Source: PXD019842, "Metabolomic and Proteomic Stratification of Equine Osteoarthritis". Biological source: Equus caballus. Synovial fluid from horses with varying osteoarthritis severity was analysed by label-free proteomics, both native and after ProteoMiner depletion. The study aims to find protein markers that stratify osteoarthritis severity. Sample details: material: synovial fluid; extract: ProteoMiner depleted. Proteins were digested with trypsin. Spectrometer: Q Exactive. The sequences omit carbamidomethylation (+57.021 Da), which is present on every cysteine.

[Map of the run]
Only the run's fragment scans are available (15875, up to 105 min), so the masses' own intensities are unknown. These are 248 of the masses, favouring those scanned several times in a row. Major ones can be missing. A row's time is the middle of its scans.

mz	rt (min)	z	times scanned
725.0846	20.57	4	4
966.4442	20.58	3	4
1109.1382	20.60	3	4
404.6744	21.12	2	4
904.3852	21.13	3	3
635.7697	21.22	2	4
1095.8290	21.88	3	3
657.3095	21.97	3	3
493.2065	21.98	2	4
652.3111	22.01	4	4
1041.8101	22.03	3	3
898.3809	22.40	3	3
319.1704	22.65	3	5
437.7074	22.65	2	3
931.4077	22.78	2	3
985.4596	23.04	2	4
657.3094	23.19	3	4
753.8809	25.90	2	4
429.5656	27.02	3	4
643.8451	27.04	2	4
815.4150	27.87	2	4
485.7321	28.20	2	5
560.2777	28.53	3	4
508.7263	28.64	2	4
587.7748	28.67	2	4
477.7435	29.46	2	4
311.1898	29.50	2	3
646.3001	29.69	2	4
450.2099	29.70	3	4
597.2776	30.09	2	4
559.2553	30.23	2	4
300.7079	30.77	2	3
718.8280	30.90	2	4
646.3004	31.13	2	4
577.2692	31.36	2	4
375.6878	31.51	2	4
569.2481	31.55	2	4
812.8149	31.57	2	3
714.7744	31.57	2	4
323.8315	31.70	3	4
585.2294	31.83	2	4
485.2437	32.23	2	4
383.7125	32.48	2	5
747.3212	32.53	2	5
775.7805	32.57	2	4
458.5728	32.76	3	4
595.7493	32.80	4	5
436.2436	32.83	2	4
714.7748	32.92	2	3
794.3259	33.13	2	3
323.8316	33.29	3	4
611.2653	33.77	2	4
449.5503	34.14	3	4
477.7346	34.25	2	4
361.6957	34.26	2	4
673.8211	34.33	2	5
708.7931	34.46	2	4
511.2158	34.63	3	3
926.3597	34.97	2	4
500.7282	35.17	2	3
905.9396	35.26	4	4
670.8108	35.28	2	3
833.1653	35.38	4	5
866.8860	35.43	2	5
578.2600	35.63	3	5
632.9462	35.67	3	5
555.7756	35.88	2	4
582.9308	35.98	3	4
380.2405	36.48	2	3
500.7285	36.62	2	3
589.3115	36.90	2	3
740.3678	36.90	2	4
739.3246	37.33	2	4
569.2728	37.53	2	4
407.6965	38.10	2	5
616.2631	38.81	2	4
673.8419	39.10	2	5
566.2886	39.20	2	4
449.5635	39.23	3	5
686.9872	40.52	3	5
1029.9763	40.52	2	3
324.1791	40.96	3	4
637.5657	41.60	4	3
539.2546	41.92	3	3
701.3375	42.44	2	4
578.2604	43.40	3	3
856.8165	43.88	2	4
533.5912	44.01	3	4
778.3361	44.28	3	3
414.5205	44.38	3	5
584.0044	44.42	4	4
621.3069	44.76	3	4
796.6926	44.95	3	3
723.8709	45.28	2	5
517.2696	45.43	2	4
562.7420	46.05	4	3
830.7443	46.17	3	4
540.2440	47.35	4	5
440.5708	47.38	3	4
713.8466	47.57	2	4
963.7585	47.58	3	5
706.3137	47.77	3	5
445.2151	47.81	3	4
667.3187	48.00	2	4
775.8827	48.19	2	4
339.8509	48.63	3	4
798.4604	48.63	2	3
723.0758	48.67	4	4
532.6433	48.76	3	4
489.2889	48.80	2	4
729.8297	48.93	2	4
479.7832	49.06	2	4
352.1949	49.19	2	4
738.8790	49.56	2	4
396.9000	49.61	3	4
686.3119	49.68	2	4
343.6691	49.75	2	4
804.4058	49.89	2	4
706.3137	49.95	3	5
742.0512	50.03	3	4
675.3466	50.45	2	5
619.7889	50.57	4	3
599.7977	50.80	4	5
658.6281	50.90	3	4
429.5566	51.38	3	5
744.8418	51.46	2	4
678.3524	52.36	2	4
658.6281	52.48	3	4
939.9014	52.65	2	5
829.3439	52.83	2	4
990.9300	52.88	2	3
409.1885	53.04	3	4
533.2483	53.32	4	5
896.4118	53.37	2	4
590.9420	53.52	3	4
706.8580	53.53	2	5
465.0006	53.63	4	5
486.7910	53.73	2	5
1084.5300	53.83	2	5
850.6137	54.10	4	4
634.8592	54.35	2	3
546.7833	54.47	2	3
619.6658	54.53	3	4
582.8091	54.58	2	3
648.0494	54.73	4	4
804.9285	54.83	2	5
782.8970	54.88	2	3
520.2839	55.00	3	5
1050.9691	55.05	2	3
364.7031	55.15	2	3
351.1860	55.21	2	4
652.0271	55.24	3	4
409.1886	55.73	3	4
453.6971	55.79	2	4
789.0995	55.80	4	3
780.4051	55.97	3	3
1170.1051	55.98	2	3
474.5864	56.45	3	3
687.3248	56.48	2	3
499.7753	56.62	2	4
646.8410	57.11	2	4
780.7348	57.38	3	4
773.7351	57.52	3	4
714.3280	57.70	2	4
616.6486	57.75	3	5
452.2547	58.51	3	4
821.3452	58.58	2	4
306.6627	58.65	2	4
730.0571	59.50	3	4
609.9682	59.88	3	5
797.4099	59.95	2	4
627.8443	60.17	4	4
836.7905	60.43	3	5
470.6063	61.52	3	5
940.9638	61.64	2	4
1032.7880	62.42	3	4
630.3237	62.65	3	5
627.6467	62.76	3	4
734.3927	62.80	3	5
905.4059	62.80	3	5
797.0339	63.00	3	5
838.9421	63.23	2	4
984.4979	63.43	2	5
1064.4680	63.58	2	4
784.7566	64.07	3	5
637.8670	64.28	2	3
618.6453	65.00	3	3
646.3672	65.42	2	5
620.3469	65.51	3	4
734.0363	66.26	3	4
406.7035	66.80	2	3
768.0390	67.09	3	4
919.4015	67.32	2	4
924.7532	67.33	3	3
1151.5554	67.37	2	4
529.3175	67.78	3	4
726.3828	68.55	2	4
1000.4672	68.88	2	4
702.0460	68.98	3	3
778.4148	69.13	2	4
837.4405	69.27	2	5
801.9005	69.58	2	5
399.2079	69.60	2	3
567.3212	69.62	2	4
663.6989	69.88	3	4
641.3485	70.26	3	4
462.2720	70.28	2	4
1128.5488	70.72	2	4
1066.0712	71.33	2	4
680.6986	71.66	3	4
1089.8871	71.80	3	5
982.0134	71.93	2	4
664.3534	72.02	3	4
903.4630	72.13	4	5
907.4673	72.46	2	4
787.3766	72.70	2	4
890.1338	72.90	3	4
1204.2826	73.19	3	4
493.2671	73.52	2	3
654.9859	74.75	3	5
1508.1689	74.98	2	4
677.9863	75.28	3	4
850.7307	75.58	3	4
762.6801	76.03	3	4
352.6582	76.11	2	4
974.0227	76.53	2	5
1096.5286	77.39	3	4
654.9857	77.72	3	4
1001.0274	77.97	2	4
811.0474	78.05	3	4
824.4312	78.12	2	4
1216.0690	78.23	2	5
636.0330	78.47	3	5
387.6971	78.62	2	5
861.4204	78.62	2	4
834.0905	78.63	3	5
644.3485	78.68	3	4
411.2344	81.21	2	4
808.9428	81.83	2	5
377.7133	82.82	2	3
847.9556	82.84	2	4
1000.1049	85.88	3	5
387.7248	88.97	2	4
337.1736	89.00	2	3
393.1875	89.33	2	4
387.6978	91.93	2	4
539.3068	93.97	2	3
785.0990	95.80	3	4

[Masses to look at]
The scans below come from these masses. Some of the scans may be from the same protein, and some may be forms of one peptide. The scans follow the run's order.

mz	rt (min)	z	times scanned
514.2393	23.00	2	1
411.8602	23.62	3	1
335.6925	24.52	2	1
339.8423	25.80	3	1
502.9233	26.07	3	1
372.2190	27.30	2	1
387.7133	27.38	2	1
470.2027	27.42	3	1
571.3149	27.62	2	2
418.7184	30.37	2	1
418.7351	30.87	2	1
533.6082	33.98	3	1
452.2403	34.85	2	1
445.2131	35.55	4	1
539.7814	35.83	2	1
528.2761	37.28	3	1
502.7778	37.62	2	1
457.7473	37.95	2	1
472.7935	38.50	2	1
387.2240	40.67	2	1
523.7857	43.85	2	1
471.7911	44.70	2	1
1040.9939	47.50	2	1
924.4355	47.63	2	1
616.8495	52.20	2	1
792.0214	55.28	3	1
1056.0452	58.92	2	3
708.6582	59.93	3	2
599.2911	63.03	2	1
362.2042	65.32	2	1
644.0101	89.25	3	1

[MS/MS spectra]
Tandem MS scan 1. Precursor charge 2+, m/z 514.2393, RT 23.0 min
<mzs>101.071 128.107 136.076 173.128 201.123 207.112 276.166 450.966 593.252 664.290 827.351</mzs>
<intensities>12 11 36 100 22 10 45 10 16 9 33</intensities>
Proposed peptides:
1. TVYASDDTR (confidence 99%)
Source protein: Cadherin-1 (CDH1, F6Y0D9)
Peak assignments:
ion	m/z
immonium Y	136.076
a2	173.128
b2	201.123
y2	276.166
y5	593.252
y6	664.290
y7	827.351

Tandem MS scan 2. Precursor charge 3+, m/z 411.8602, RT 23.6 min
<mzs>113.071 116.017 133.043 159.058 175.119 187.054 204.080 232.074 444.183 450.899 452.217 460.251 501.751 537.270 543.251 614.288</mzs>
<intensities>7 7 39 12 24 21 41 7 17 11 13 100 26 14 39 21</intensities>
Proposed peptides:
1. CAVDRGDPSTR (confidence 99%)
Source protein: HHIP like 2 (HHIPL2, F6TAH8)
Peak assignments:
ion	m/z
a1	133.043
y1	175.119
a2	204.080
b2	232.074
int(DRGD)	444.183
y8(2+)	452.217
y4	460.251
y9(2+)	501.751
y10(2+)	537.270
y6-H2O	614.288

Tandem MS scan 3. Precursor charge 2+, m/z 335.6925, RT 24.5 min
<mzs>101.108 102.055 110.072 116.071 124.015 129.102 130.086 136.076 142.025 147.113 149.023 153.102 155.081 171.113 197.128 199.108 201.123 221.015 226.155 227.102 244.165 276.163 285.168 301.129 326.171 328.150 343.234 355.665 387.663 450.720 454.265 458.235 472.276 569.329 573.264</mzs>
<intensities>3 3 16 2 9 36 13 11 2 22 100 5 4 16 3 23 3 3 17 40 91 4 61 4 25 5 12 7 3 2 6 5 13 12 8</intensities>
Proposed peptides:
1. TPLAATP (confidence 70%)
2. something else (confidence 30%)
Source protein: TPD52 like 2 (A0A9L0RZY2), if the peptide is right
Peak assignments:
ion	m/z
y1	116.071
a2	171.113
b2	199.108
b5	454.265
y5	472.276
y6	569.329

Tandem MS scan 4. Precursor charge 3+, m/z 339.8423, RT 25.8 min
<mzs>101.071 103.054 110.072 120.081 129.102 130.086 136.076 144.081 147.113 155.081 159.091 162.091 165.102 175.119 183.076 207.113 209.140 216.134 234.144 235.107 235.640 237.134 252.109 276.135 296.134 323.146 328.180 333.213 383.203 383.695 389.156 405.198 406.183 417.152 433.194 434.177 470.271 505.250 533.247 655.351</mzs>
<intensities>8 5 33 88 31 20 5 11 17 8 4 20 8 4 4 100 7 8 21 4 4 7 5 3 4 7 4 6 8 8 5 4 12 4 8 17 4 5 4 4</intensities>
Proposed peptides:
1. SFQANHVSK (confidence 99%)
Source protein: Fibulin-7 (FBLN7, F6WD07)
Peak assignments:
ion	m/z
immonium Q	101.071
immonium H	110.072
immonium F	120.081
y1-H2O	129.102
y1-NH3	130.086
y1	147.113
a2	207.113
int(HV-CO)	209.140
y2-H2O	216.134
y2	234.144
b2	235.107
y4(2+)	235.640
int(HV)	237.134
int(NH)	252.109
int(FQ)	276.135
int(ANH)	323.146
y6(2+)	328.180
y3	333.213
y7-H2O(2+)	383.203
y7-NH3(2+)	383.695
y4	470.271
y6	655.351

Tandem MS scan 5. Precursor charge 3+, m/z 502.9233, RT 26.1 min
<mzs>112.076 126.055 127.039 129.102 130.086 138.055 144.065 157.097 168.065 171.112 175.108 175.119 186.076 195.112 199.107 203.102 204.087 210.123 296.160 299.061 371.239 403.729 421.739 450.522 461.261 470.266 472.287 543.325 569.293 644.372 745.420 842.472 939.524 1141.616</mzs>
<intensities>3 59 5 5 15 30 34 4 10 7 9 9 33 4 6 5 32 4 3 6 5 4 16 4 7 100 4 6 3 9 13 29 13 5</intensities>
Proposed peptides:
1. TTPPTTATPVR with O-linked sugar of composition HexNAc1Hex1 (+365.132 Da); the site is not settled (confidence 90%)
Source protein: Fibronectin (FN1, Q28377)
Peak assignments:
ion	m/z
ox HexNAc fragment	138.055
ox HexNAc fragment	144.065
ox HexNAc-2H2O	168.065
int(TP-CO)	171.112
a2	175.108
y1	175.119
ox HexNAc-H2O	186.076
int(PP)	195.112
int(TP)	199.107
b2	203.102
ox HexNAc	204.087
int(TPP)	296.160
y3	371.239
y8(2+)	421.739
y9-H2O(2+)	461.261
y9(2+)	470.266
y4	472.287
y5	543.325
int(PPTTAT)	569.293
y6	644.372
y7	745.420
y8	842.472
y9	939.524
Y0	1141.616

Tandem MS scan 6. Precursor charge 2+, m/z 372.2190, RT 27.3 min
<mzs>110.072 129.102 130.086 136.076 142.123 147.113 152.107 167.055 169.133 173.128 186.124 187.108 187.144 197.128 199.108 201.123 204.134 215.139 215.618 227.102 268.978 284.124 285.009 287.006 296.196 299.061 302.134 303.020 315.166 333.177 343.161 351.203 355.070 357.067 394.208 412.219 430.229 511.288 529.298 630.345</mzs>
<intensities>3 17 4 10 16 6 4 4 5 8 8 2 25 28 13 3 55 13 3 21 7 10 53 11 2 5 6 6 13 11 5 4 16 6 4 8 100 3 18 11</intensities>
Proposed peptides:
1. ITVPEGK (confidence 99%)
Source protein: Procollagen C-endopeptidase enhancer 2 (PCOLCE2, A0A5F5PKQ8)
Peak assignments:
ion	m/z
y1-H2O	129.102
y1-NH3	130.086
y1	147.113
int(TV-CO)	173.128
y2-H2O	186.124
y2-NH3	187.108
a2	187.144
b2-H2O	197.128
int(PE-CO)	199.108
int(TV)	201.123
y2	204.134
b2	215.139
y4(2+)	215.618
int(PE)	227.102
int(PEG)	284.124
b3-H2O	296.196
y3-H2O	315.166
y3	333.177
y4-H2O	412.219
y4	430.229
y5-H2O	511.288
y5	529.298
y6	630.345

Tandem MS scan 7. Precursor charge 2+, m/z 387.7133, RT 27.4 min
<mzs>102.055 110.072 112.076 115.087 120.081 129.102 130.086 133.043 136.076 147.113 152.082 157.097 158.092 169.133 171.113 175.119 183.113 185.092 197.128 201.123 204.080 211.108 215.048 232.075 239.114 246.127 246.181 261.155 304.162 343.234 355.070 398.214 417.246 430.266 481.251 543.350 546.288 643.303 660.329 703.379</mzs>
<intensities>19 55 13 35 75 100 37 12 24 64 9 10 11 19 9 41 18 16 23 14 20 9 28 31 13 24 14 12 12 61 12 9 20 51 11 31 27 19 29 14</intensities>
Proposed peptides:
1. ACISPVK (confidence 99%)
Source protein: Secretory leukocyte peptidase inhibitor (SLPI, A0A3Q2HSY2)
Peak assignments:
ion	m/z
y1-H2O	129.102
y1-NH3	130.086
immonium C(cam)	133.043
y1	147.113
a2	204.080
b2	232.075
y2	246.181
y3	343.234
y4	430.266
y5	543.350
y6	703.379

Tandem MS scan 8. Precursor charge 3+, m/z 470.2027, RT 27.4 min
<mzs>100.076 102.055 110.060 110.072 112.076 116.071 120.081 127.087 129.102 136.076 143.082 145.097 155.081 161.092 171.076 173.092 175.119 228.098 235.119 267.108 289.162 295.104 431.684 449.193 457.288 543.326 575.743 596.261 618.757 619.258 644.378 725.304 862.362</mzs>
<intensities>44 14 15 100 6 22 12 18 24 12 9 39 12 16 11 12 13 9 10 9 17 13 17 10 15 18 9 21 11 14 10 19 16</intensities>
Proposed peptides:
1. ATSGTEHQ(deam)FCGGR (confidence 99%)
Source protein: Procollagen C-endopeptidase enhancer (PCOLCE, F6WZ69)
Peak assignments:
ion	m/z
immonium E	102.055
immonium H	110.072
immonium F	120.081
a2	145.097
b2-H2O	155.081
b2	173.092
y1	175.119
int(EH)	267.108
y3	289.162
y7(2+)	431.684
y4	449.193
y5	596.261
y11(2+)	618.757
y11(2+) M+1	619.258
y6	725.304
y7	862.362

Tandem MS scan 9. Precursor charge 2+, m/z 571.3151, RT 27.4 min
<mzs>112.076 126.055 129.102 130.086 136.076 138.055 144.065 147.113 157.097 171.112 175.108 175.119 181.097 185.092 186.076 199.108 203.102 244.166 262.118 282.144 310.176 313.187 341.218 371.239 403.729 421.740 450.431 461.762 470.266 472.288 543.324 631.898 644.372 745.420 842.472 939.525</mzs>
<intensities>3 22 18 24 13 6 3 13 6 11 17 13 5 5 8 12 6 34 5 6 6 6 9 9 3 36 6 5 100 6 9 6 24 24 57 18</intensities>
Proposed peptides:
1. TTPPTTATPVR (confidence 99%)
Source protein: Fibronectin (FN1, Q28377)
Peak assignments:
ion	m/z
int(TP-CO)	171.112
a2	175.108
y1	175.119
int(TP-H2O)	181.097
b2-H2O	185.092
int(TP)	199.108
b2	203.102
b3-H2O	282.144
y3	371.239
y8(2+)	421.740
y9(2+)	470.266
y4	472.288
y5	543.324
y6	644.372
y7	745.420
y8	842.472
y9	939.525

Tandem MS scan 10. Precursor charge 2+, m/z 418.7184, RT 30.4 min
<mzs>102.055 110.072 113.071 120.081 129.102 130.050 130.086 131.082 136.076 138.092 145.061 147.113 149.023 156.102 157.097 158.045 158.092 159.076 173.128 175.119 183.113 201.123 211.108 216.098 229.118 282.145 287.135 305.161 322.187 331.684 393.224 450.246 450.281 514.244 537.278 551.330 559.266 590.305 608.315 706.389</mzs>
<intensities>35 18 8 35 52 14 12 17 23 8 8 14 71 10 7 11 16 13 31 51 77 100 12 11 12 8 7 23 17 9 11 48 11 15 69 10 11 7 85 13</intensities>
Proposed peptides:
1. EVASGAFR (confidence 99%)
Source protein: Chondroadherin (CHAD, A0A9L0TS53)
Peak assignments:
ion	m/z
a1	102.055
immonium F	120.081
int(AS-CO)	131.082
int(SG)	145.061
y1-NH3	158.092
int(AS)	159.076
y1	175.119
a2	201.123
b2-H2O	211.108
int(ASG)	216.098
b2	229.118
b3-H2O	282.145
int(ASGA)	287.135
y2-NH3	305.161
y2	322.187
y3	393.224
y4	450.246
y5	537.278
y6-H2O	590.305
y6	608.315

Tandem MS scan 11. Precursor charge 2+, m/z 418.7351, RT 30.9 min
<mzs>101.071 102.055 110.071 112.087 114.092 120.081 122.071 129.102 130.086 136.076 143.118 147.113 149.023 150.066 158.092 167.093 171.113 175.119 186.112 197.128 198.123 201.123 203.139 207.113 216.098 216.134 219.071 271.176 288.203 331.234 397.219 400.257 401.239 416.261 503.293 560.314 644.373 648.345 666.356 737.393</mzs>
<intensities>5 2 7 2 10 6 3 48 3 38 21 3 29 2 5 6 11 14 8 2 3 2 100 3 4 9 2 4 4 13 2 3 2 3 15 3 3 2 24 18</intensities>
Proposed peptides:
1. VAYSQLR (confidence 99%)
Source protein: Fibronectin (FN1, Q28377)
Peak assignments:
ion	m/z
immonium Q	101.071
immonium R-NH3	112.087
immonium Y	136.076
a2	143.118
y1-NH3	158.092
b2	171.113
y1	175.119
y2-NH3	271.176
y2	288.203
y3	416.261
y4	503.293
y5-H2O	648.345
y5	666.356
y6	737.393

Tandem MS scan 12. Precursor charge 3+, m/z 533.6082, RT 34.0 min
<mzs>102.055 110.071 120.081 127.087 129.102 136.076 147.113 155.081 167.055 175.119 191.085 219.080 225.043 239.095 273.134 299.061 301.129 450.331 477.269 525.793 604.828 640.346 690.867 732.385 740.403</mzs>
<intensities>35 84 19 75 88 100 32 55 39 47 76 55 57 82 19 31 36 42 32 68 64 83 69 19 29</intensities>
Proposed peptides:
1. M(ox)ATASAPGRPGPNSLR (confidence 90%)
Source protein: Fibulin-7 (FBLN7, F6WD07)
Peak assignments:
ion	m/z
b2-CH4SO	155.081
y1	175.119
a2	191.085
b2	219.080
y9(2+)	477.269
y10(2+)	525.793
y12(2+)	604.828
y13(2+)	640.346
y14(2+)	690.867
y7	740.403

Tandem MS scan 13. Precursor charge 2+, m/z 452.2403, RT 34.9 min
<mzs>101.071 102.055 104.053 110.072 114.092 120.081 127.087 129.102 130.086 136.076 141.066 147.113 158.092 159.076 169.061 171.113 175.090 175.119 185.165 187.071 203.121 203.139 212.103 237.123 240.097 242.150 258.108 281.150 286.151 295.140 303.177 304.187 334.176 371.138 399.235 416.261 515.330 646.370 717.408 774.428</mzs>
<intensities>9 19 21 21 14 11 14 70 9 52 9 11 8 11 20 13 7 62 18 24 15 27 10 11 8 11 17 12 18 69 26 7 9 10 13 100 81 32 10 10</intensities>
Proposed peptides:
1. EQMVQIR (confidence 50%)
2. EQMVQLR (confidence 50%)
The I/L forms fit the peaks equally well.
Source protein: a variant or close relative of Cytoplasmic FMR1-interacting protein (CYFIP1, A0A3Q2H094)
Peak assignments for the first candidate:
ion	m/z
immonium Q	101.071
a1	102.055
immonium M	104.053
y1-NH3	158.092
y1	175.119
b2-H2O	240.097
int(QI)	242.150
b2	258.108
b3-H2O	371.138
y3-NH3	399.235
y3	416.261
y4	515.330
y5	646.370
y6	774.428

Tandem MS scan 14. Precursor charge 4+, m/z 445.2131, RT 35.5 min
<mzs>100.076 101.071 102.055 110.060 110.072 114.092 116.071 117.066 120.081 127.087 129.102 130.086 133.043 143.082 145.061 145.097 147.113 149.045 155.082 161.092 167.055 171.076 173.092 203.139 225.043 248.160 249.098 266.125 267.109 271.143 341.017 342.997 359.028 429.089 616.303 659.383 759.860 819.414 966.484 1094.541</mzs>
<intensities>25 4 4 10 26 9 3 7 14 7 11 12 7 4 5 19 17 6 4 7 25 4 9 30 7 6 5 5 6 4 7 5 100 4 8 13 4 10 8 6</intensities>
Against scan 8, the neutral mass is about 369.24 Da heavier. Shared peaks include scan 8's b2. Moved by the same mass, divided by the ion's charge: that scan's y6 to 1094.541 (y9 here), y7(2+) to 616.303 (y10(2+) here).
Proposed peptides:
1. ATSGTEHQFCGGRLEK (confidence 99%)
Source protein: Procollagen C-endopeptidase enhancer (PCOLCE, F6WZ69)
Peak assignments:
ion	m/z
immonium Q	101.071
immonium E	102.055
immonium H	110.072
immonium F	120.081
y1-H2O	129.102
y1-NH3	130.086
immonium C(cam)	133.043
a2	145.097
y1	147.113
b2-H2O	155.082
b2	173.092
y10(2+)	616.303
y6	659.383
y13(2+)	759.860
y7	819.414
y8	966.484
y9	1094.541

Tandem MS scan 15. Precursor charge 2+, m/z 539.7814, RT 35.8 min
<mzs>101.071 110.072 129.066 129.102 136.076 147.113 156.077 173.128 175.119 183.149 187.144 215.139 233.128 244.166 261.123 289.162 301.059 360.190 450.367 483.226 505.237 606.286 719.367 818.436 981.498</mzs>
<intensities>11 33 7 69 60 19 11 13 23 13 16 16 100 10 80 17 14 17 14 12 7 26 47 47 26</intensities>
Proposed peptides:
1. PYVLTSENR (confidence 99%)
Source protein: EGF-containing fibulin-like extracellular matrix protein 1 (EFEMP1, F6PVG3)
Peak assignments:
ion	m/z
immonium Y	136.076
y1	175.119
int(LT-CO)	187.144
int(LT)	215.139
a2	233.128
b2	261.123
y2	289.162
b3	360.190
y4	505.237
y5	606.286
y6	719.367
y7	818.436
y8	981.498

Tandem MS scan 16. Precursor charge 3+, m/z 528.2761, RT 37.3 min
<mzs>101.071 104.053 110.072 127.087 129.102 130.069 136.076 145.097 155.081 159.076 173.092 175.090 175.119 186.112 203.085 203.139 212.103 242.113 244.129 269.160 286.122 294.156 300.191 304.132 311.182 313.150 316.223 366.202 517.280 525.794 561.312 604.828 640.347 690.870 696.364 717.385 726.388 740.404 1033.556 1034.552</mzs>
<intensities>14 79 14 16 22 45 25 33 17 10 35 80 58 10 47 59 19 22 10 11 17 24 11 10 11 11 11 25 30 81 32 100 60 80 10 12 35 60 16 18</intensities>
Relative to scan 12, this peptide measures about 16.00 Da lighter. The peaks in common include that scan's y1, y7, y10(2+), y12(2+), y13(2+) and y14(2+). Moved by the same mass: scan 12's b2 to 203.085.
Proposed peptides:
1. MATASAPGRPGPNSLR (confidence 99%)
Source protein: Fibulin-7 (FBLN7, F6WD07)
Peak assignments:
ion	m/z
immonium M	104.053
int(PG-CO)	127.087
int(AT-CO)	145.097
int(PG)	155.081
int(AS)	159.076
int(AT)	173.092
a2	175.090
y1	175.119
b2	203.085
int(PN)	212.103
int(ATA)	244.129
b3-H2O	286.122
b3	304.132
int(PGR)	311.182
int(SAPG)	313.150
y10-NH3(2+)	517.280
y10(2+)	525.794
y11(2+)	561.312
y12(2+)	604.828
y13(2+)	640.347
y14(2+)	690.870
y15-H2O(2+)	717.385
y15(2+)	726.388
y7	740.404
y10-NH3	1033.556
y10-NH3 M+1	1034.552

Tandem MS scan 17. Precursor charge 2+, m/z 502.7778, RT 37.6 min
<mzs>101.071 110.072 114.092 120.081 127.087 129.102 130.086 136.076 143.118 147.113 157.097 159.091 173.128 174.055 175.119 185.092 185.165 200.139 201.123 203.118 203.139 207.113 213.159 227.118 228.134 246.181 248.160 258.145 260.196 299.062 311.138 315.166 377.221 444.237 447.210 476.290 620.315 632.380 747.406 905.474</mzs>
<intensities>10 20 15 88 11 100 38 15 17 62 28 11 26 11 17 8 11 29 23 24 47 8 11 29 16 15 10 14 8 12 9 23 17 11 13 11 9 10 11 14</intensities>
Proposed peptides:
1. VGTDGVVMVK (confidence 99%)
Source protein: Cadherin-1 (CDH1, F6Y0D9)
Peak assignments:
ion	m/z
a2	129.102
y1-NH3	130.086
y1	147.113
b2	157.097
y2	246.181
b3	258.145
y3	377.221
y9-H2O(2+)	444.237
y4	476.290
y6	632.380
y7	747.406
y9	905.474

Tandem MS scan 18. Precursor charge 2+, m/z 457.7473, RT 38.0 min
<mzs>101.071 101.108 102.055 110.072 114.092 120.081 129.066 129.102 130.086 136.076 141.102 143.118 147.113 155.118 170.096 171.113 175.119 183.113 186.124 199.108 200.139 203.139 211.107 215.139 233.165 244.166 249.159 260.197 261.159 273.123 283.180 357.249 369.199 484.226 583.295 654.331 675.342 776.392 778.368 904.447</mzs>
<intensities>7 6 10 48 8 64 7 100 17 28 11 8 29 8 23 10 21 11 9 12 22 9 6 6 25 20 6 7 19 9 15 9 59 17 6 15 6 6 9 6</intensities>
Proposed peptides:
1. IFAVN(deam)HGR (confidence 99%)
Source protein: Fibronectin (FN1, Q28377)
Peak assignments:
ion	m/z
immonium H	110.072
immonium F	120.081
y1	175.119
a2	233.165
b2	261.159
y3	369.199
y4	484.226
y5	583.295
y6	654.331

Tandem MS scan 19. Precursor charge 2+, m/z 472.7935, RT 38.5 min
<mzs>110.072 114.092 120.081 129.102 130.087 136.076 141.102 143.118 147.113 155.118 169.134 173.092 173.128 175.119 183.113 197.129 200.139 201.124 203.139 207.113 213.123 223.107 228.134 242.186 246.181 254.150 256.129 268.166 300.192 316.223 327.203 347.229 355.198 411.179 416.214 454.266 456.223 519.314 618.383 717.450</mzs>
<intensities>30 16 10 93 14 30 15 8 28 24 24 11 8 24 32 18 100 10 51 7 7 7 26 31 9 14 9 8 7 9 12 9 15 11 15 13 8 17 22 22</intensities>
Proposed peptides:
1. NLVVTATVK (confidence 99%)
Source protein: Procollagen C-endopeptidase enhancer (PCOLCE, F6WZ69)
Peak assignments:
ion	m/z
y1-H2O	129.102
y1-NH3	130.087
y1	147.113
a2	200.139
y4-NH3(2+)	201.124
b2	228.134
y2	246.181
int(VVT)	300.192
b3	327.203
y3	347.229
y5	519.314
y6	618.383
y7	717.450

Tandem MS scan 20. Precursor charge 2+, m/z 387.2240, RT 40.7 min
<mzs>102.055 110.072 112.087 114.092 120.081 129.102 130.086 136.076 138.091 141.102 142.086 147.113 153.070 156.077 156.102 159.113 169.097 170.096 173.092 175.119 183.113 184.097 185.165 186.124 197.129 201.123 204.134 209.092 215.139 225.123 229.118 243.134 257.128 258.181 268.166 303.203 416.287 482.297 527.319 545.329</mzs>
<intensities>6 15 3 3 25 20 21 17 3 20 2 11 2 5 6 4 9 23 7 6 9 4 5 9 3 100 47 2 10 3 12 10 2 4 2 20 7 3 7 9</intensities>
Proposed peptides:
1. LDELGVK (confidence 85%)
2. DIEGVIK (confidence 5%)
More than one peptide fits the precursor and some of the fragments.
Source protein: Histone-lysine N-methyltransferase, H3 lysine-79 specific (DOT1L, F6ZL97)
Peak assignments for the first candidate:
ion	m/z
immonium E	102.055
y1-H2O	129.102
y1-NH3	130.086
y1	147.113
a2	201.123
b2	229.118
y3	303.203
y4	416.287
y5-H2O	527.319
y5	545.329

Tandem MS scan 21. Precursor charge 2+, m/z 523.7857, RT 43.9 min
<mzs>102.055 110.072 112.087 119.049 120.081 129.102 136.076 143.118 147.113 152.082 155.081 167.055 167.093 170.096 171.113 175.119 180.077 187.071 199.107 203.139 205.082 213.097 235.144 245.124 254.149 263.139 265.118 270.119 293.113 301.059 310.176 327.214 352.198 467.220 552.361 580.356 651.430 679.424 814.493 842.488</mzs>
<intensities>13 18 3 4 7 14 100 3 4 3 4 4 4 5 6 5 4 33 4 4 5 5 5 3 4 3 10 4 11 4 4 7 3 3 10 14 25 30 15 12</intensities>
Proposed peptides:
1. GLRPGVVYEG (confidence 99%)
Source protein: Fibronectin (FN1, Q28377)
Peak assignments:
ion	m/z
immonium E	102.055
immonium R-NH3	112.087
immonium Y	136.076
a2	143.118
int(PG)	155.081
b2	171.113
y2-H2O	187.071
y2	205.082
int(VY-CO)	235.144
int(PGV)	254.149
int(VY)	263.139
int(YE-CO)	265.118
int(YE)	293.113
b3	327.214
a6	552.361
b6	580.356
a7	651.430
b7	679.424
a8	814.493
b8	842.488

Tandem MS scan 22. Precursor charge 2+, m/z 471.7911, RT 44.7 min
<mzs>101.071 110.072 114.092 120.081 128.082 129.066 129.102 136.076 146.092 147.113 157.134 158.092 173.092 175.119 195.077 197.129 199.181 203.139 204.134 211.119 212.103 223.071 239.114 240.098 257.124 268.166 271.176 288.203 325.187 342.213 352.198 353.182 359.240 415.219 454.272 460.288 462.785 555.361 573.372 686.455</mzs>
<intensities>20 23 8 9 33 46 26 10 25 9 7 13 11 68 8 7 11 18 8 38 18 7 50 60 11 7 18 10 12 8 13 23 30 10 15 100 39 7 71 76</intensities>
Proposed peptides:
1. QQLLTAIR (confidence 99%)
Source protein: Fibulin-7 (FBLN7, F6WD07)
Peak assignments:
ion	m/z
a1	101.071
y1-NH3	158.092
int(TA)	173.092
y1	175.119
b2-H2O	239.114
b2-NH3	240.098
b2	257.124
y2-NH3	271.176
y2	288.203
a3	342.213
b3-H2O	352.198
b3-NH3	353.182
y3	359.240
y4	460.288
precursor-H2O(2+)	462.785
y5-H2O	555.361
y5	573.372
y6	686.455

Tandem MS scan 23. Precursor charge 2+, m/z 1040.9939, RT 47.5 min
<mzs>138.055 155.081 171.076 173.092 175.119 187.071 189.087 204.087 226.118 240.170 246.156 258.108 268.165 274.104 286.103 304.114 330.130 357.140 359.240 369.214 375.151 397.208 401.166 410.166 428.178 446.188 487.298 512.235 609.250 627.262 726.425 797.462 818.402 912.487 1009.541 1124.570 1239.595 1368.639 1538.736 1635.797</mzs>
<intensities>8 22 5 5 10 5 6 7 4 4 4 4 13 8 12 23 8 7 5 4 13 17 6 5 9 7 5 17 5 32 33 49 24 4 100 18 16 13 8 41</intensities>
Proposed peptides:
1. TSDAAPGLEDDPDAPAAQLAR (confidence 99%)
Source protein: Proprotein convertase subtilisin/kexin type 1 inhibitor (PCSK1N, A0A3Q2HJY4)
Peak assignments:
ion	m/z
int(PG)	155.081
b2-H2O	171.076
y1	175.119
int(DA)	187.071
b2	189.087
int(APG)	226.118
y2	246.156
int(DAA)	258.108
int(PGL)	268.165
int(SDA)	274.104
b3-H2O	286.103
b3	304.114
b4-H2O	357.140
y3	359.240
b4	375.151
int(PGLE)	397.208
b5-H2O	428.178
b5	446.188
y4	487.298
int(PGLED)	512.235
int(PGLEDD)	627.262
y7	726.425
y8	797.462
y16(2+)	818.402
y9	912.487
y10	1009.541
y11	1124.570
y12	1239.595
y13	1368.639
y15	1538.736
y16	1635.797

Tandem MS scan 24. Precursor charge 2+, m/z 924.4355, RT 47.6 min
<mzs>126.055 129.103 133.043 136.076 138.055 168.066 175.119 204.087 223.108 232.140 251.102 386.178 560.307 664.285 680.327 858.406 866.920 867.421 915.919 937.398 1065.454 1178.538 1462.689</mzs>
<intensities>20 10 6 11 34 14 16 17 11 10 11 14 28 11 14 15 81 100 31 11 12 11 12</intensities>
Proposed peptides:
1. DNRGNLLQCICTGNGR (confidence 99%)
Source protein: Fibronectin (FN1, Q28377)
Peak assignments:
ion	m/z
immonium C(cam)	133.043
y1	175.119
y2	232.140
b3	386.178
y6	664.285
y15-NH3(2+)	858.406
y15(2+)	866.920
y15(2+) M+1	867.421
precursor-NH3(2+)	915.919
y8	937.398
y9	1065.454
y10	1178.538
y13	1462.689

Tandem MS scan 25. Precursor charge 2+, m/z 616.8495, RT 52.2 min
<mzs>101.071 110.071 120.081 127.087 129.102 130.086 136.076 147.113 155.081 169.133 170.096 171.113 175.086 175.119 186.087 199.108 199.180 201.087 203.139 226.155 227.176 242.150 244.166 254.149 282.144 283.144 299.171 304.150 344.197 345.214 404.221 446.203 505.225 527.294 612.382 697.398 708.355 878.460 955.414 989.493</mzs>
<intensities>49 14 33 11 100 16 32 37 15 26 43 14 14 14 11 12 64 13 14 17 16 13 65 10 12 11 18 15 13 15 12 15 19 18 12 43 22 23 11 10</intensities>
Proposed peptides:
1. LLQGIAEYTPK (confidence 99%)
Source protein: Transcobalamin-2 (TCN2, A0A9L0TR27)
Peak assignments:
ion	m/z
immonium Q	101.071
y1-H2O	129.102
y1-NH3	130.086
immonium Y	136.076
y1	147.113
a2	199.180
y2-H2O	226.155
b2	227.176
int(GIA)	242.150
y2	244.166
int(LQG)	299.171
y3	345.214
y6	708.355
y8	878.460
y9-NH3	989.493

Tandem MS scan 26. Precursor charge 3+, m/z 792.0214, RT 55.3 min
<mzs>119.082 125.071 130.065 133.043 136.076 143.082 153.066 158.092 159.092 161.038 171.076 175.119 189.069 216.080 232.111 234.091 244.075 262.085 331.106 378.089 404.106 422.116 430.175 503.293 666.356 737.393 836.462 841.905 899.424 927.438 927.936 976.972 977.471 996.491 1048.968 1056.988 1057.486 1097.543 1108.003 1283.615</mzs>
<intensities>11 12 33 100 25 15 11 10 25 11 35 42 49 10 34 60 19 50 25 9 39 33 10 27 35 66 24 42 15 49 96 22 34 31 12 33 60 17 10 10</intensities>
Compared with scan 11, the neutral mass is about 1537.59 Da heavier. Recurring here: that scan's y1, y4, y5 and y6.
Proposed peptides:
1. CTCVGNGRGEWTCVAYSQLR (confidence 99%)
Source protein: Fibronectin (FN1, Q28377)
Peak assignments:
ion	m/z
a1	133.043
immonium Y	136.076
y1-NH3	158.092
immonium W	159.092
y1	175.119
a2	234.091
b2-H2O	244.075
b2	262.085
b3-H2O	404.106
b3	422.116
y4	503.293
y5	666.356
y6	737.393
y7	836.462
y14(2+)	841.905
y16(2+)	927.438
y16(2+) M+1	927.936
y17(2+)	976.972
y17(2+) M+1	977.471
y8	996.491
y18(2+)	1056.988
y18(2+) M+1	1057.486
y9	1097.543
y10	1283.615

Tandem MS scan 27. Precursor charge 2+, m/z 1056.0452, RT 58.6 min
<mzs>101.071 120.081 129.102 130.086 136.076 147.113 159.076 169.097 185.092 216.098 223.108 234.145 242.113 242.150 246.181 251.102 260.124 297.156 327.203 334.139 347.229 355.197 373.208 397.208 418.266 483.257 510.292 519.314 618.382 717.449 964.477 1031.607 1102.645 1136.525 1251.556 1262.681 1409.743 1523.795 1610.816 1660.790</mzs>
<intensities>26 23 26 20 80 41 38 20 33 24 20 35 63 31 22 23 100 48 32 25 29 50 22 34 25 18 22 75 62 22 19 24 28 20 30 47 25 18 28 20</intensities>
Relative to scan 19, this peptide measures about 1166.50 Da heavier. The peaks in common include that scan's y1, y2, y3, y5, y6 and y7.
Proposed peptides:
1. TGTLQSNFCASNLVVTATVK (confidence 99%)
Source protein: Procollagen C-endopeptidase enhancer (PCOLCE, F6WZ69)
Peak assignments:
ion	m/z
immonium Q	101.071
immonium F	120.081
y1-H2O	129.102
y1-NH3	130.086
y1	147.113
b2	159.076
int(QS)	216.098
b3-H2O	242.113
int(LQ)	242.150
y2	246.181
b3	260.124
int(NLV)	327.203
y3	347.229
b4-H2O	355.197
b4	373.208
y4	418.266
b5-H2O	483.257
y5	519.314
y6	618.382
y7	717.449
y10	1031.607
y11	1102.645
y12	1262.681
y13	1409.743
y14	1523.795
y15	1610.816

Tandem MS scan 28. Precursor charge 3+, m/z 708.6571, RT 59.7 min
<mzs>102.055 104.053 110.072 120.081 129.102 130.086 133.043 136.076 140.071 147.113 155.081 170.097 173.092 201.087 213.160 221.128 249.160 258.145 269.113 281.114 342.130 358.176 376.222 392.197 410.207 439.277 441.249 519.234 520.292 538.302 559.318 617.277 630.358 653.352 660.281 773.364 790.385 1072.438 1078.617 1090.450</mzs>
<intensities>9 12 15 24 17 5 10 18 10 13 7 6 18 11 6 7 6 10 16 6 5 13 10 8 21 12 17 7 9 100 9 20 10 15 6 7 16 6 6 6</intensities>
Proposed peptides:
1. LYDHMIDDSMICAGNLQK (confidence 90%)
Source protein: Factor VII-activating protease (HABP2, A0A5F5PJC3)
Peak assignments:
ion	m/z
immonium M	104.053
immonium H	110.072
y1-H2O	129.102
y1-NH3	130.086
immonium C(cam)	133.043
immonium Y	136.076
y1	147.113
a2	249.160
y2-NH3	258.145
y5	559.318
y6	630.358
b5	660.281
b6	773.364
y7	790.385
b9-H2O	1072.438
b9	1090.450

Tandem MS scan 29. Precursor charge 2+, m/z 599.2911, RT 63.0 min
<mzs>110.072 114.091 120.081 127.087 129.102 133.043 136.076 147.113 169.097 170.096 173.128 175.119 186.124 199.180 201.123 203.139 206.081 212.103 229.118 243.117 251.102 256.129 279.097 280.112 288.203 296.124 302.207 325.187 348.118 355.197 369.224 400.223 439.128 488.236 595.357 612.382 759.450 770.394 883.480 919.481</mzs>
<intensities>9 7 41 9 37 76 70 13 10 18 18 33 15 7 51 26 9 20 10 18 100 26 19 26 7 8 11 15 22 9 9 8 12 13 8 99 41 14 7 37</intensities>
Proposed peptides:
1. DYCFPNILR (confidence 99%)
Source protein: HHIP like 2 (HHIPL2, F6TAH8)
Peak assignments:
ion	m/z
immonium F	120.081
immonium C(cam)	133.043
immonium Y	136.076
y1	175.119
int(PN)	212.103
a2	251.102
b2	279.097
y2	288.203
int(PNI)	325.187
b3	439.128
y5-NH3	595.357
y5	612.382
y6	759.450
y7	919.481

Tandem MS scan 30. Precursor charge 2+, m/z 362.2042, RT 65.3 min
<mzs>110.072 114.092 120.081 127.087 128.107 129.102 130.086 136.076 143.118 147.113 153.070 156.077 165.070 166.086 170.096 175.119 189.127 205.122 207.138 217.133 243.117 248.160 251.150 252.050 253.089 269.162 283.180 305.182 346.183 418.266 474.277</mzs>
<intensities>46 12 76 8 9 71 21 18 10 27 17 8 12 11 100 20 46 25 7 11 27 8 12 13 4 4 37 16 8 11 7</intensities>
Proposed peptides: no reliable match

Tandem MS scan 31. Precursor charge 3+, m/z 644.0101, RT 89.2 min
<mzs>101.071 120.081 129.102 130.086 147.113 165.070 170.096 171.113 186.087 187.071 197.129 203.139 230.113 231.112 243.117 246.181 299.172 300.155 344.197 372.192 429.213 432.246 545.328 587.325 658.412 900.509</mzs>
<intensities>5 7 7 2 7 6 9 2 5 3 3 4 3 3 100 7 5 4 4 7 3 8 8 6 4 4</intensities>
Proposed peptides:
1. (pyro)-QFLGQMTQLNQLLGEVK (confidence 99%)
Source protein: Thrombospondin-4 (THBS4, F7E0P3)
Peak assignments:
ion	m/z
immonium Q	101.071
immonium F	120.081
y1-H2O	129.102
y1-NH3	130.086
y1	147.113
a2	231.112
y2	246.181
int(LGQ)	299.172
int(LGE)	300.155
a3	344.197
b3	372.192
b4	429.213
y4	432.246
y5	545.328
y6	658.412
y8	900.509

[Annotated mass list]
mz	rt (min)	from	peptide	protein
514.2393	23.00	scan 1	TVYASDDTR	CDH1
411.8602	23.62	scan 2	CAVDRGDPSTR	HHIPL2
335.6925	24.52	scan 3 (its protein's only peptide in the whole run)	TPLAATP (uncertain)	TPD52 like 2 (A0A9L0RZY2), if the peptide is right (rests on one peptide)
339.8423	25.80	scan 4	SFQANHVSK	FBLN7
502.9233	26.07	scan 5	TTPPTTATPVR plus O-linked sugar of composition HexNAc1Hex1 (+365.132 Da), site not determined	FN1
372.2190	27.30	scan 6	ITVPEGK	PCOLCE2
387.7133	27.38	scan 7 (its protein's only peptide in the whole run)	ACISPVK	SLPI (rests on one peptide)
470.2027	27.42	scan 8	ATSGTEHQ(deam)FCGGR	PCOLCE
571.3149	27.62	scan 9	TTPPTTATPVR	FN1
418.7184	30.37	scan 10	EVASGAFR	CHAD
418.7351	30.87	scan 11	VAYSQLR	FN1
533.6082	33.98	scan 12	M(ox)ATASAPGRPGPNSLR	FBLN7
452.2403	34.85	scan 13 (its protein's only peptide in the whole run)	EQMVQIR (I or L uncertain)	a variant or close relative of CYFIP1 (rests on one peptide)
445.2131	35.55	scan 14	ATSGTEHQFCGGRLEK	PCOLCE
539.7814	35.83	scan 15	PYVLTSENR	EFEMP1
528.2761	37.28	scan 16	MATASAPGRPGPNSLR	FBLN7
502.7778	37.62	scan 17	VGTDGVVMVK	CDH1
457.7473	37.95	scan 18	IFAVN(deam)HGR	FN1
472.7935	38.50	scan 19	NLVVTATVK	PCOLCE
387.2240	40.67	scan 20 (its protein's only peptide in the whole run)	LDELGVK	DOT1L (rests on one peptide)
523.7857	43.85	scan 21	GLRPGVVYEG	FN1
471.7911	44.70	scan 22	QQLLTAIR	FBLN7
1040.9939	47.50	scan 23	TSDAAPGLEDDPDAPAAQLAR	PCSK1N
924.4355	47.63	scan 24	DNRGNLLQCICTGNGR	FN1
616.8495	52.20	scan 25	LLQGIAEYTPK	TCN2
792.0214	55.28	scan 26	CTCVGNGRGEWTCVAYSQLR	FN1
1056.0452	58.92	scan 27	TGTLQSNFCASNLVVTATVK	PCOLCE
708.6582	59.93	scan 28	LYDHMIDDSMICAGNLQK	HABP2
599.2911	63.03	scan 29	DYCFPNILR	HHIPL2
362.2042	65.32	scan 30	not assigned	-
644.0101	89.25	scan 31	(pyro)-QFLGQMTQLNQLLGEVK	THBS4

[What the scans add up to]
- Scans 1 and 17: 2 peptides of Cadherin-1 (CDH1, F6Y0D9). These scans cover residues 66-74 and 77-86 of its 911 residues.
- Scans 2 and 29: 2 peptides of HHIP like 2 (HHIPL2, F6TAH8). These scans cover residues 181-189 and 427-437 of its 757 residues.
- Scans 4, 12, 16 and 22: 3 peptides of Fibulin-7 (FBLN7, F6WD07). These scans cover residues 58-65, 385-400 and 449-457 of its 467 residues.
- Scans 5, 9, 11, 18, 21, 24 and 26: 6 peptides of Fibronectin (FN1, Q28377). These scans cover residues 250-265, 496-515, 670-679, 977-984 and 2151-2161 of its 2477 residues.
- Scans 8, 14, 19 and 27: 4 peptides of Procollagen C-endopeptidase enhancer (PCOLCE, F6WZ69). These scans cover residues 186-201 and 382-401 of its 495 residues.